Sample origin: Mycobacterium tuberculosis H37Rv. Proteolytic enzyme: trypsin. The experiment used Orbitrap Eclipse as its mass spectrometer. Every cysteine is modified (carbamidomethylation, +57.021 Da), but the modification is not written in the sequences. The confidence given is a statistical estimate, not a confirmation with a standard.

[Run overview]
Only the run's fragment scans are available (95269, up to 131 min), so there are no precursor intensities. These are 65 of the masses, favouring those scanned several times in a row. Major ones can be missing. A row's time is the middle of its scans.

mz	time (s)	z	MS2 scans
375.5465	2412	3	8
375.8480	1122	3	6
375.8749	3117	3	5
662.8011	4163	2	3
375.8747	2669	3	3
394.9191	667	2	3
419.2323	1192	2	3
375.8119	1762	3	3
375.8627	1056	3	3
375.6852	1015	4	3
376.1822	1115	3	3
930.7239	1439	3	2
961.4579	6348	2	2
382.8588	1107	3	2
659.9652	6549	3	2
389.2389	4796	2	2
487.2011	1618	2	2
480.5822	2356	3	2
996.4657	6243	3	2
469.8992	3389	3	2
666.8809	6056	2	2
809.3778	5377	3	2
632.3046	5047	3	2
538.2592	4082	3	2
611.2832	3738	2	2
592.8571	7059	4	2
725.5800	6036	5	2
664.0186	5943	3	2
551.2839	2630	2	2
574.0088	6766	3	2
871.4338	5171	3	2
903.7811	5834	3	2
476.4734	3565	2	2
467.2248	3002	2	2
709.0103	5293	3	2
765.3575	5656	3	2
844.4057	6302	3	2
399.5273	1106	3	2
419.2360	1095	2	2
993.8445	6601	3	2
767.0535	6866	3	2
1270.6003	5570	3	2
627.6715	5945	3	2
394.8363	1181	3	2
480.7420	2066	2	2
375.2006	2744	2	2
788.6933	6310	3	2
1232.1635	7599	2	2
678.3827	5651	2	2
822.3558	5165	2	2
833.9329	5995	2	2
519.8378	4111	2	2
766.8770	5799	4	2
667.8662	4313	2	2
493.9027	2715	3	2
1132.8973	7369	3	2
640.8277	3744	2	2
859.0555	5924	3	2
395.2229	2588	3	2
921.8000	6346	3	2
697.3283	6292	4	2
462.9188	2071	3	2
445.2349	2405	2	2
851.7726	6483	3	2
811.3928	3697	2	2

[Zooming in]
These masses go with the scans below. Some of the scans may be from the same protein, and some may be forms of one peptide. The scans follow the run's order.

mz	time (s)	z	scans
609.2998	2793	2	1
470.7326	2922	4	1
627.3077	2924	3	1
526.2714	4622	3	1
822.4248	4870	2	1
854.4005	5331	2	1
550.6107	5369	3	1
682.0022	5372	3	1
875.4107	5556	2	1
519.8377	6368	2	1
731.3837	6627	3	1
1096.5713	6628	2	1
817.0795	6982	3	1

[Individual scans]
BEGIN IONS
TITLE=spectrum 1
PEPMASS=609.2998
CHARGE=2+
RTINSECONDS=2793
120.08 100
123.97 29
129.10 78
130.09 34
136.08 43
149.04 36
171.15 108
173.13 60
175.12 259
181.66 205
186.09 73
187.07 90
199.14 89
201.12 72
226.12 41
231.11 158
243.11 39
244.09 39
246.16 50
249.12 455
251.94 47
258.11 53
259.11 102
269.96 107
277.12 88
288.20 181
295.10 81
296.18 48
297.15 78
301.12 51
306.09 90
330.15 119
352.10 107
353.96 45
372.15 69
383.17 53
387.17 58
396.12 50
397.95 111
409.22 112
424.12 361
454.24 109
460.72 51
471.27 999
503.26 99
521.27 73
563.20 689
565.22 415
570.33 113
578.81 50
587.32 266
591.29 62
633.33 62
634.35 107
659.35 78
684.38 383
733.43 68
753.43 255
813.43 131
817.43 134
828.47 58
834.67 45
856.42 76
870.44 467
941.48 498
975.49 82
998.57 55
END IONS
Possible identities:
1) GNASAPM(ox)AVDIR	90%
From: Acyl-CoA dehydrogenase fadE16 (ERS007681_00198, A0A654T4K6)
Fragment matches: y1+ at 175.12, b3+ at 243.11, y2+ at 288.20, b4+ at 330.15, b5-H2O+ at 383.17, y7++ at 409.22, y7-CH4SO+ at 753.43, y7+ at 817.43, y8-H2O+ at 870.44, y9+ at 975.49

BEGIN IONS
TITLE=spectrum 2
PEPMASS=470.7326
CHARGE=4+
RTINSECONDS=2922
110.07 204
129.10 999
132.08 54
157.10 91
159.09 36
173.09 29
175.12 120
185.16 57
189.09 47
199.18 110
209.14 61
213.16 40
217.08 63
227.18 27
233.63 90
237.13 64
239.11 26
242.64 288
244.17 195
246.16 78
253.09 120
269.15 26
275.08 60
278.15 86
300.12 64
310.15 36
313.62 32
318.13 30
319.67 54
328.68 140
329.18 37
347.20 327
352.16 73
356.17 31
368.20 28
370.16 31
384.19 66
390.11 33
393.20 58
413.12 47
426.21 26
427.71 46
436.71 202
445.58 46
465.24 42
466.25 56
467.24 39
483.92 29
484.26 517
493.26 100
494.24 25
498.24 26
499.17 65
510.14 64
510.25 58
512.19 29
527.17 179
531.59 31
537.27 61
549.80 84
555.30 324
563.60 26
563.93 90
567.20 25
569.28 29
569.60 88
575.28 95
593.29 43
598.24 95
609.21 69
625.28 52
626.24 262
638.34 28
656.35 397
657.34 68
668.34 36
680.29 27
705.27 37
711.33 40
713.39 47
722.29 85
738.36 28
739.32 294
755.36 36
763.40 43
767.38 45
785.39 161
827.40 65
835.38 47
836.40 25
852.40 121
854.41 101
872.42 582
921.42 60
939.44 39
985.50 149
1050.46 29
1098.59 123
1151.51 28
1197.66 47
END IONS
Possible identities:
1) GVNCDHVLISETAHTAR	99%
From: Adenosine kinase (adoK, P9WID5)
Fragment matches: imm. H at 110.07, a2+ at 129.10, b2+ at 157.10, internal TA at 173.09, y1+ at 175.12, internal VL-CO at 185.16, internal SE-CO at 189.09, internal LI-CO at 199.18, internal HV-CO at 209.14, internal VL at 213.16, internal SE at 217.08, internal LI at 227.18, y4-H2O++ at 233.63, internal HV at 237.13, internal HT at 239.11, y4++ at 242.64, y2+ at 246.16, internal DH at 253.09, y5-H2O++ at 269.15, internal NC at 275.08, y5++ at 278.15, internal SET-H2O at 300.12, internal TAH at 310.15, internal SET at 318.13, y6-H2O++ at 319.67, y6++ at 328.68, y3+ at 347.20, internal DHV at 352.16, y7-H2O++ at 384.19, internal NCD at 390.11, y7++ at 393.20, internal CDH at 413.12, y8-H2O++ at 427.71, y8++ at 436.71, y12+++ at 445.58, internal DHVL at 465.24, y4-H2O+ at 466.25, y4-NH3+ at 467.24, y13+++ at 483.92, y4+ at 484.26, y9++ at 493.26, internal CDHV at 512.19, internal NCDH at 527.17, y14+++ at 537.27, y10++ at 549.80, y5+ at 555.30, b16+++ at 569.28, y15+++ at 575.28, y6-H2O+ at 638.34, y6+ at 656.35, y7-H2O+ at 767.38, y7+ at 785.39, y8-H2O+ at 854.41, y8+ at 872.42, y9+ at 985.50, y10+ at 1098.59, y11+ at 1197.66

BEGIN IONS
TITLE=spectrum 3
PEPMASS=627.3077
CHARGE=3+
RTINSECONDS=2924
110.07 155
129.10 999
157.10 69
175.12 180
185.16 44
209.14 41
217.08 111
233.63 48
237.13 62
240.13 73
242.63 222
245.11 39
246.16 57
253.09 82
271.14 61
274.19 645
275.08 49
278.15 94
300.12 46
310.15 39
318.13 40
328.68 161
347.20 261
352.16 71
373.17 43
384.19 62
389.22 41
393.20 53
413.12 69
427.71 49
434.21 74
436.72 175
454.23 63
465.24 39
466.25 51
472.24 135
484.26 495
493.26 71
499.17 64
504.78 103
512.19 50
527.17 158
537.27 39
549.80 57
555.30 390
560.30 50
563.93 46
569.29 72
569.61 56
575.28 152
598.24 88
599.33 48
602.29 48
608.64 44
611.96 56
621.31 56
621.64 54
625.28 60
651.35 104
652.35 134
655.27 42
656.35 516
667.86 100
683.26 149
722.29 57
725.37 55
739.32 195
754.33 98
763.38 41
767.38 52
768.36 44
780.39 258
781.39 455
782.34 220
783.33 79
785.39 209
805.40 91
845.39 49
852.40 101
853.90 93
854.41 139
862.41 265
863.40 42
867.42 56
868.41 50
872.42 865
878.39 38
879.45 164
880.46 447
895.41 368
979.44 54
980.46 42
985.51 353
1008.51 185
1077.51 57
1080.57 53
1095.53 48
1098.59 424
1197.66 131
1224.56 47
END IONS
Same neutral mass as scan 2, in a different charge state and at about the same time. The peaks in common include that scan's y8+, y8++, y9+, y9++, y10+, y10++, y11+ and y15+++.
Possible identities:
1) GVNCDHVLISETAHTAR	99%
From: Adenosine kinase (adoK, P9WID5)
Fragment matches: imm. H at 110.07, a2+ at 129.10, b2+ at 157.10, y1+ at 175.12, internal HV-CO at 209.14, internal SE at 217.08, y4-H2O++ at 233.63, internal HV at 237.13, y4++ at 242.63, y2+ at 246.16, internal DH at 253.09, b3+ at 271.14, internal NC at 275.08, y5++ at 278.15, internal SET-H2O at 300.12, internal TAH at 310.15, internal SET at 318.13, y6++ at 328.68, y3+ at 347.20, internal DHV at 352.16, y7-H2O++ at 384.19, y7++ at 393.20, internal CDH at 413.12, y8-H2O++ at 427.71, y8++ at 436.72, internal DHVL at 465.24, y4-H2O+ at 466.25, y4+ at 484.26, y9++ at 493.26, internal CDHV at 512.19, internal NCDH at 527.17, y10++ at 549.80, y5+ at 555.30, y15+++ at 575.28, y11++ at 599.33, prec-NH3+++ at 621.64, a6+ at 655.27, y6+ at 656.35, y12++ at 667.86, b6+ at 683.26, y13++ at 725.37, y7-H2O+ at 767.38, y7-NH3+ at 768.36, y7+ at 785.39, y14++ at 805.40, y15-NH3++ at 853.90, y8-H2O+ at 854.41, y15++ at 862.41, a8+ at 867.42, y8+ at 872.42, b8-NH3+ at 878.39, b8+ at 895.41, y9+ at 985.51, b10-H2O+ at 1077.51, y10-H2O+ at 1080.57, b10+ at 1095.53, y10+ at 1098.59, y11+ at 1197.66, b11+ at 1224.56
Looks chimeric with: DEKVEYVDVR, 2+, precursor 626.31. Ions: y2+ at 274.19, b3+ at 373.17, y3+ at 389.22, b4+ at 472.24, y5+ at 651.35, y6+ at 780.39, y7+ at 879.45

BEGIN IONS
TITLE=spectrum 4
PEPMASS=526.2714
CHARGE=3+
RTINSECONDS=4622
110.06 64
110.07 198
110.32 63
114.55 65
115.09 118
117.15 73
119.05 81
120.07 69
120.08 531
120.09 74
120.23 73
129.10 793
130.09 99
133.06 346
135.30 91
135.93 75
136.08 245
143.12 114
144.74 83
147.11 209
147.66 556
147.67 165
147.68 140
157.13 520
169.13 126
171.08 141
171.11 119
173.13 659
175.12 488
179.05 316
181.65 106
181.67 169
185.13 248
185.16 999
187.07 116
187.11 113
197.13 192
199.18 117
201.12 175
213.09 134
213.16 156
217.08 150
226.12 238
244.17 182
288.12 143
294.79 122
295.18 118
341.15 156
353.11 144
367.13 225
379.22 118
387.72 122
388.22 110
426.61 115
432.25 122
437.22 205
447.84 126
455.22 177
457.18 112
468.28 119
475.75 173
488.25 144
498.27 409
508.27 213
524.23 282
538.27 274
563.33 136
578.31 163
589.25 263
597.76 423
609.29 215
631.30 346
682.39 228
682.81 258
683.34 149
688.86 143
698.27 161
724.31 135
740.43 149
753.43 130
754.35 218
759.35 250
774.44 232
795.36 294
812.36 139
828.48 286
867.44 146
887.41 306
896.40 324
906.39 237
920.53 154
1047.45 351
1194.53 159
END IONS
Possible identities: none found

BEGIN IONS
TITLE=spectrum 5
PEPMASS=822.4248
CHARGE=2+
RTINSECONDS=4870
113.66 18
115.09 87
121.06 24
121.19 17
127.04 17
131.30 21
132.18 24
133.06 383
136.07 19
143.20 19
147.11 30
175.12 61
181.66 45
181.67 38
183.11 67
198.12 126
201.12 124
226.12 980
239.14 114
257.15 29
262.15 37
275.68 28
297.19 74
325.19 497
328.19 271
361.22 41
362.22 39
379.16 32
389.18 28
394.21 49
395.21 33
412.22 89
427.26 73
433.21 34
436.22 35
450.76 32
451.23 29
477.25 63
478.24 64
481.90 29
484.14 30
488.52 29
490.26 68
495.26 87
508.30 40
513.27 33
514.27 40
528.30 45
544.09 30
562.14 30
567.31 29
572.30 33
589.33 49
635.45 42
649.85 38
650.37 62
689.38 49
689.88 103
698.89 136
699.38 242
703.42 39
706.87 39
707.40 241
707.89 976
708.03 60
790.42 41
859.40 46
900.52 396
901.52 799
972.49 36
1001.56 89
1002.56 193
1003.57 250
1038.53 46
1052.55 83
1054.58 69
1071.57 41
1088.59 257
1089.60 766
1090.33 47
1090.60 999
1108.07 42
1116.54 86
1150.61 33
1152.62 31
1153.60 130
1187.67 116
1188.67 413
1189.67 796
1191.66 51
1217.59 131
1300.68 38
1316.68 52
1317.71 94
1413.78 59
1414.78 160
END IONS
Possible identities:
1) (ac)-TIAVTGSIATDHLM(ox)R	90%
From: Adenosine kinase (adoK, P9WID5)
Fragment matches: y1+ at 175.12, b2-H2O+ at 239.14, b2+ at 257.15, b3+ at 328.19, b4+ at 427.26, y8-NH3++ at 478.24, y4-CH4SO+ at 508.30, b5+ at 528.30, b6-H2O+ at 567.31, y4+ at 572.30, y7+ at 859.40, y8+ at 972.49, y10-CH4SO+ at 1052.55, y10+ at 1116.54, y11-CH4SO+ at 1153.60, y11+ at 1217.59, y12+ at 1316.68

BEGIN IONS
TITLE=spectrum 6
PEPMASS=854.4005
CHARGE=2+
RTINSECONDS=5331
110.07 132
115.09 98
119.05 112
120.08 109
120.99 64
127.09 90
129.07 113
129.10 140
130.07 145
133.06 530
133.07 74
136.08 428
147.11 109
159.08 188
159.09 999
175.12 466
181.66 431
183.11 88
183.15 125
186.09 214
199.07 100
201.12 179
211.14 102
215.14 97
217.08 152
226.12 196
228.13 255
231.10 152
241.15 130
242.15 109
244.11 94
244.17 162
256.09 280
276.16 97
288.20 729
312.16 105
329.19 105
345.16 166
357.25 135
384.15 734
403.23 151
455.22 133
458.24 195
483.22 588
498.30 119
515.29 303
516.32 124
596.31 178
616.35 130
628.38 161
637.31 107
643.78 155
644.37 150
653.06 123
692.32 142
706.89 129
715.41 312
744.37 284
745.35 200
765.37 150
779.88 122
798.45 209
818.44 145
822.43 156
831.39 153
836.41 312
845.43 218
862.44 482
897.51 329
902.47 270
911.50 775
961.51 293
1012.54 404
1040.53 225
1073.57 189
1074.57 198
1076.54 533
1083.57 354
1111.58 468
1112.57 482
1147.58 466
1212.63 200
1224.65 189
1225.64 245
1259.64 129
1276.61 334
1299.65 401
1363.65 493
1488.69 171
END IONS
Possible identities:
1) TGWSEADVM(ox)AQIDLR	99%
From: Adenosine kinase (adoK, P9WID5)
Fragment matches: b2+ at 159.08, imm. W at 159.09, y1+ at 175.12, y2+ at 288.20, b3+ at 345.16, y3+ at 403.23, y4-H2O+ at 498.30, y4+ at 516.32, y5+ at 644.37, y6+ at 715.41, y7-CH4SO+ at 798.45, y7-NH3+ at 845.43, y7+ at 862.44, y8-CH4SO+ at 897.51, y8+ at 961.51, y9-CH4SO+ at 1012.54, y9+ at 1076.54, y10-CH4SO+ at 1083.57, y10+ at 1147.58, y11-CH4SO+ at 1212.63, y11+ at 1276.61, y12-CH4SO+ at 1299.65, y12+ at 1363.65

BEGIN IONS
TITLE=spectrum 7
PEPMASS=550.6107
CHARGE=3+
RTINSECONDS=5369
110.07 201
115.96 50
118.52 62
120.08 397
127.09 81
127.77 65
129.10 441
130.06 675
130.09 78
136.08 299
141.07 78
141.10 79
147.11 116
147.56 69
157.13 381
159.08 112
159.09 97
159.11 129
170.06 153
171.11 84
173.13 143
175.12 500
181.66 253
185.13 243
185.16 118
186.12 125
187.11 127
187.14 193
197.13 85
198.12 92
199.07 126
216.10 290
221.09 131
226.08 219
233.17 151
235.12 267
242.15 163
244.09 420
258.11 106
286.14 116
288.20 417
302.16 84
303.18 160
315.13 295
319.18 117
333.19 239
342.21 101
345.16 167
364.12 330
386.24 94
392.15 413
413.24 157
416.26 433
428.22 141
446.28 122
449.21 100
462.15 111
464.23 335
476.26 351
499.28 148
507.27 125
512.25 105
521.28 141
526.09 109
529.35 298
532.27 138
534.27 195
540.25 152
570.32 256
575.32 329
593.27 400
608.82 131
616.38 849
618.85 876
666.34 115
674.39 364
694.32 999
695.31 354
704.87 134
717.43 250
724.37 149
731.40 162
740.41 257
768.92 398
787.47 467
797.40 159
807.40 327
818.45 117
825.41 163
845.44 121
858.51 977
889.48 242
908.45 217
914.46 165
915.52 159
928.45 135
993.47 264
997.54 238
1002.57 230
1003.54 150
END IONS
Possible identities:
1) ASVNDAALTITESAMR	90%
From: Acyl-CoA dehydrogenase fadE16 (ERS007681_00198, A0A654T4K6)
Fragment matches: b2-H2O+ at 141.07, b2+ at 159.08, y1+ at 175.12, y4+ at 464.23, b6-H2O+ at 540.25, y5+ at 593.27, y6+ at 694.32, y7+ at 807.40, b9-H2O+ at 825.41, y8+ at 908.45

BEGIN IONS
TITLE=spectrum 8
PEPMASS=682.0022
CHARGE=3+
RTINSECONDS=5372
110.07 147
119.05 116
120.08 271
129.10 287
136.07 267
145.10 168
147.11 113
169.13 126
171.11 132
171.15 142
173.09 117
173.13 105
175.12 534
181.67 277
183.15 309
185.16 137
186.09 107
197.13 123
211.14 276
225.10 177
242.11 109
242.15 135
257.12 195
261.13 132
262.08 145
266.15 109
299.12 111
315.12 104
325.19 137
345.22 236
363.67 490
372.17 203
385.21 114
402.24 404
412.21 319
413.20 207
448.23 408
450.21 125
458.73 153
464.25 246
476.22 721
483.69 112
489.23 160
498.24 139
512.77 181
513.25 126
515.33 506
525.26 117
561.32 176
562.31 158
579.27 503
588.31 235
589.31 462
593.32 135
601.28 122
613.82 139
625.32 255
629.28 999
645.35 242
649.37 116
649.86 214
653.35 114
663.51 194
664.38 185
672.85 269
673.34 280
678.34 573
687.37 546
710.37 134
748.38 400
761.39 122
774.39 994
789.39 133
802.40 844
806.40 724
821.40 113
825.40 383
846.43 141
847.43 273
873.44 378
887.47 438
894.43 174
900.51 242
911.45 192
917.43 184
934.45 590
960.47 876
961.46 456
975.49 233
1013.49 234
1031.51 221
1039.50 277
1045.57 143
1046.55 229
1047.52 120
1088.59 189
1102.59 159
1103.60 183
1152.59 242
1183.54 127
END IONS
Possible identities:
1) SHFWAPVSTASADGDGIAVR	99%
From: Acyl-CoA dehydrogenase fadE16 (ERS007681_00198, A0A654T4K6)
Fragment matches: imm. H at 110.07, imm. F at 120.08, y1+ at 175.12, b2+ at 225.10, internal GIA at 242.15, y3+ at 345.22, b6++ at 363.67, b3+ at 372.17, b7++ at 413.20, b9-H2O++ at 498.24, y5+ at 515.33, b5+ at 629.28, y7+ at 687.37, y8+ at 802.40, b7+ at 825.40, y9+ at 873.44, b8-H2O+ at 894.43, y10+ at 960.47, b9+ at 1013.49, y11+ at 1031.51

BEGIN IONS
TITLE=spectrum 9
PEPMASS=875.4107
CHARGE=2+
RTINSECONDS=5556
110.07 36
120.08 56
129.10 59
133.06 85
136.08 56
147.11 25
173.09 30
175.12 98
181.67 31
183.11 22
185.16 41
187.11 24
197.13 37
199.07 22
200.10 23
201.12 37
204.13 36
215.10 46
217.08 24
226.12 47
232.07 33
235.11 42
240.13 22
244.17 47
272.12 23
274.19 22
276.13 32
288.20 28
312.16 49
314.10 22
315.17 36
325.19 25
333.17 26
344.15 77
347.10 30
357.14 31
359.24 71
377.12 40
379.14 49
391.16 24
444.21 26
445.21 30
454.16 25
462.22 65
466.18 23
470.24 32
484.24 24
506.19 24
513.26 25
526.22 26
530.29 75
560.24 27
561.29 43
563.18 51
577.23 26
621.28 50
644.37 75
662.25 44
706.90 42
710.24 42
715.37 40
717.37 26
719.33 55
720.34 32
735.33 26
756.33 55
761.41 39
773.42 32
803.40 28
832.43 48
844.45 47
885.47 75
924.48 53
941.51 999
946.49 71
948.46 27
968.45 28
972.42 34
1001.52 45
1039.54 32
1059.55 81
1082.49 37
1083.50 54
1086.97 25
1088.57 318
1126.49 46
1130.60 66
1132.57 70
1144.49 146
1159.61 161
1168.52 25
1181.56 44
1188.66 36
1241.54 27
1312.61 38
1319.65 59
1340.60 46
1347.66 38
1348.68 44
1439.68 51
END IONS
Possible identities:
1) VDTDCAFPAEAVDALR	99%
From: Acyl-CoA dehydrogenase fadE16 (ERS007681_00198, A0A654T4K6)
Fragment matches: imm. F at 120.08, y1+ at 175.12, a2+ at 187.11, b2+ at 215.10, internal AEA at 272.12, y2+ at 288.20, internal DCA at 347.10, y3+ at 359.24, internal TDC at 377.12, internal CAF at 379.14, internal FPAE at 445.21, y6+ at 644.37, b6+ at 662.25, y7+ at 773.42, y8+ at 844.45, y9-NH3+ at 924.48, y9+ at 941.51, y10+ at 1088.57, y11+ at 1159.61, y12+ at 1319.65

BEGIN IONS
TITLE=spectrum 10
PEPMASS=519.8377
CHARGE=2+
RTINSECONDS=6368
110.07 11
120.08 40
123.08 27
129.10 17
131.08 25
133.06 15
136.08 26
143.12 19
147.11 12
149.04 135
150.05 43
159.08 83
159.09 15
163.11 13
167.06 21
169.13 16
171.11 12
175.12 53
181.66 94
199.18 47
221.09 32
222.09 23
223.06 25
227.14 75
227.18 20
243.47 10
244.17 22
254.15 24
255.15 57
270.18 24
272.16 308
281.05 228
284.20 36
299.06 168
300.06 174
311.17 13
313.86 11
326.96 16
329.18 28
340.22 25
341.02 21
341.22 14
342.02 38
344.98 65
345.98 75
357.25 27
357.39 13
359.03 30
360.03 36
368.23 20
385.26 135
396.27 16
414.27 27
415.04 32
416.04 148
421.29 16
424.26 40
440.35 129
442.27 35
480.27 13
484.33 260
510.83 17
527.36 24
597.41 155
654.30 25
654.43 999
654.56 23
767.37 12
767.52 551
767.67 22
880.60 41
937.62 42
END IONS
Possible identities:
1) TGLLGLVLPR	99%
From: Acyl-CoA dehydrogenase fadE16 (ERS007681_00198, A0A654T4K6)
Fragment matches: a2+ at 131.08, internal GL-CO at 143.12, b2+ at 159.08, internal GL at 171.11, y1+ at 175.12, internal LL-CO at 199.18, internal LL at 227.18, a3+ at 244.17, b3-H2O+ at 254.15, y2-NH3+ at 255.15, internal GLV at 270.18, b3+ at 272.16, internal GLL at 284.20, internal GLLG at 341.22, y3-NH3+ at 368.23, y3+ at 385.26, a5+ at 414.27, b5-H2O+ at 424.26, b5+ at 442.27, y4+ at 484.33, prec-H2O++ at 510.83, y5+ at 597.41, y6+ at 654.43, b8+ at 767.52, y8+ at 880.60, y9+ at 937.62

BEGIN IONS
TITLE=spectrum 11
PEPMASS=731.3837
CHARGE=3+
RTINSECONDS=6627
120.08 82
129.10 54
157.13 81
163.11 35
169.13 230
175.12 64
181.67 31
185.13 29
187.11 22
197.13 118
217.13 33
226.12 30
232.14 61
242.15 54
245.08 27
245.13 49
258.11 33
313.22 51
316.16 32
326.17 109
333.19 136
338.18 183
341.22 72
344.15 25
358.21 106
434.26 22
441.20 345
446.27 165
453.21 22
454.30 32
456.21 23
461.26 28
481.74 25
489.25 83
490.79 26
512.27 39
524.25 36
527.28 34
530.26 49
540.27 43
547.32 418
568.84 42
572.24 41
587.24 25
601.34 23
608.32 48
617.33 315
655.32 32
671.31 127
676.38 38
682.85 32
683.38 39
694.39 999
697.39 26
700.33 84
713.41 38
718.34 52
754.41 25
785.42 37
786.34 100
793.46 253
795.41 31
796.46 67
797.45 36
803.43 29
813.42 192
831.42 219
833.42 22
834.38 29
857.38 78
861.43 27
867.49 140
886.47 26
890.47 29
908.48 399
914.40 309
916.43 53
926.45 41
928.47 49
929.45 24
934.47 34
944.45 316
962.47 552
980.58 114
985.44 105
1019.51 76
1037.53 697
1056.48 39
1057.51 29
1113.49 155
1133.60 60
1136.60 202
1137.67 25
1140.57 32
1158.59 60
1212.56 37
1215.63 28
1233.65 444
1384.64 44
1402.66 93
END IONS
Possible identities:
1) AIGVLGGEVALVGAAGADFADYR	99%
From: Adenosine kinase (adoK, P9WID5)
Fragment matches: imm. F at 120.08, a2+ at 157.13, y1+ at 175.12, b2+ at 185.13, b3+ at 242.15, a4+ at 313.22, y2+ at 338.18, b4+ at 341.22, y3+ at 453.21, b5+ at 454.30, y4+ at 524.25, y5+ at 671.31, b8+ at 697.39, y6+ at 786.34, b9+ at 796.46, y7+ at 857.38, b10+ at 867.49, y8+ at 914.40, y19++ at 926.45, b11+ at 980.58, y9+ at 985.44, y10+ at 1056.48, y11+ at 1113.49, y12+ at 1212.56

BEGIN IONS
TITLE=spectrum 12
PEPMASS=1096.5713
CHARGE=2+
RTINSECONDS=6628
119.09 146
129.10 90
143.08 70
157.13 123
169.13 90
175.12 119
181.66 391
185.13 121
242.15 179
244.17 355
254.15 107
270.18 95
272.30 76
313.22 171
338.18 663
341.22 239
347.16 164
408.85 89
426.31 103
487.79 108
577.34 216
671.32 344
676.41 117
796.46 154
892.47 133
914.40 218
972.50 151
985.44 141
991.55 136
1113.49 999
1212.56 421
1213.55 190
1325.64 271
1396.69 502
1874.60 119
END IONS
The same neutral mass as scan 11, at another charge and at about the same time. Recurring here: that scan's b9+, y1+, y2+, y5+, y8+, y9+, y11+ and y12+.
Possible identities:
1) AIGVLGGEVALVGAAGADFADYR	99%
From: Adenosine kinase (adoK, P9WID5)
Fragment matches: a2+ at 157.13, y1+ at 175.12, b2+ at 185.13, b3+ at 242.15, internal IGV at 270.18, a4+ at 313.22, y2+ at 338.18, b4+ at 341.22, y5+ at 671.32, b9+ at 796.46, y8+ at 914.40, y9+ at 985.44, y11+ at 1113.49, y12+ at 1212.56, y13+ at 1325.64, y14+ at 1396.69

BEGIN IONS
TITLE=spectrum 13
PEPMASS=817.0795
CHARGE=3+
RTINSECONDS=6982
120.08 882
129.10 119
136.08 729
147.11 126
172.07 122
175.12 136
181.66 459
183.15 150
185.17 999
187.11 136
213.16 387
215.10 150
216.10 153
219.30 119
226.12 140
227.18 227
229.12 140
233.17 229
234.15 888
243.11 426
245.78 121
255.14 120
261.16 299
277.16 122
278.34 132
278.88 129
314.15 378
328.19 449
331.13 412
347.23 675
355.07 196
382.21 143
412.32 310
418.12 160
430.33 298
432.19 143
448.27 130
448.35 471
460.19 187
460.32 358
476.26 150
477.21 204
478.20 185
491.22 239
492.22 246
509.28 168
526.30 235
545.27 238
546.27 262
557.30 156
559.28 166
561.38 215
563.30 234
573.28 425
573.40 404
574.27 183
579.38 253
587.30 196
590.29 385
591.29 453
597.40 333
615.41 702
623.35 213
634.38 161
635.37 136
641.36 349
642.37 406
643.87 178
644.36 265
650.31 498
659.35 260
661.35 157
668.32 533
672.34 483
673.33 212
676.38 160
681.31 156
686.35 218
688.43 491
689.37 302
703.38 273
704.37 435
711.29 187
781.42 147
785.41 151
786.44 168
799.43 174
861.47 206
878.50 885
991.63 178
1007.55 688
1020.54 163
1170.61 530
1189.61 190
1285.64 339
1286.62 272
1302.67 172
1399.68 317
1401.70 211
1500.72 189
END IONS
Possible identities:
1) LVNGAAYLFTNDYEW(kyn)DLLLSK	90%
From: Adenosine kinase (adoK, P9WID5)
Fragment matches: imm. F at 120.08, y1-H2O+ at 129.10, imm. Y at 136.08, y1+ at 147.11, a2+ at 185.17, b2+ at 213.16, y2+ at 234.15, internal NGA at 243.11, internal NGAA at 314.15, y3+ at 347.23, y4+ at 460.32, internal FTND at 478.20, b6-NH3+ at 509.28, b6+ at 526.30, y5+ at 573.40, b7-NH3+ at 672.34, y6+ at 688.43, b7+ at 689.37, y7-NH3+ at 861.47, y7+ at 878.50, y8+ at 1007.55, y9+ at 1170.61, y10+ at 1285.64, y11+ at 1399.68, y12+ at 1500.72

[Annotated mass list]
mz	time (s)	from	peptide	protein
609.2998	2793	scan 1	GNASAPM(ox)AVDIR	Acyl-CoA dehydrogenase fadE16 (A0A654T4K6)
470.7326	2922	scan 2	GVNCDHVLISETAHTAR	adoK
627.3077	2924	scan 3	GVNCDHVLISETAHTAR	adoK
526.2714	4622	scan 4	not assigned	-
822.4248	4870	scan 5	(ac)-TIAVTGSIATDHLM(ox)R	adoK
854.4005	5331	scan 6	TGWSEADVM(ox)AQIDLR	adoK
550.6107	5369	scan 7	ASVNDAALTITESAMR	Acyl-CoA dehydrogenase fadE16 (A0A654T4K6)
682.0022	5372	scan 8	SHFWAPVSTASADGDGIAVR	Acyl-CoA dehydrogenase fadE16 (A0A654T4K6)
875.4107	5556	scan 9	VDTDCAFPAEAVDALR	Acyl-CoA dehydrogenase fadE16 (A0A654T4K6)
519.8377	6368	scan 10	TGLLGLVLPR	Acyl-CoA dehydrogenase fadE16 (A0A654T4K6)
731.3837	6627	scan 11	AIGVLGGEVALVGAAGADFADYR	adoK
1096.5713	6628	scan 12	AIGVLGGEVALVGAAGADFADYR	adoK
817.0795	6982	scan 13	LVNGAAYLFTNDYEW(kyn)DLLLSK	adoK

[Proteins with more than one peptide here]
- Scans 1, 7, 8, 9 and 10: 5 peptides of Acyl-CoA dehydrogenase fadE16 (ERS007681_00198, A0A654T4K6). These scans cover residues 21-36, 38-47, 120-139, 193-204 and 311-326 of its 649 residues.
- Scans 2, 3, 5, 6, 11, 12 and 13: 5 peptides of Adenosine kinase (adoK, P9WID5). These scans cover residues 2-16, 56-78, 85-101 and 185-220 of its 324 residues.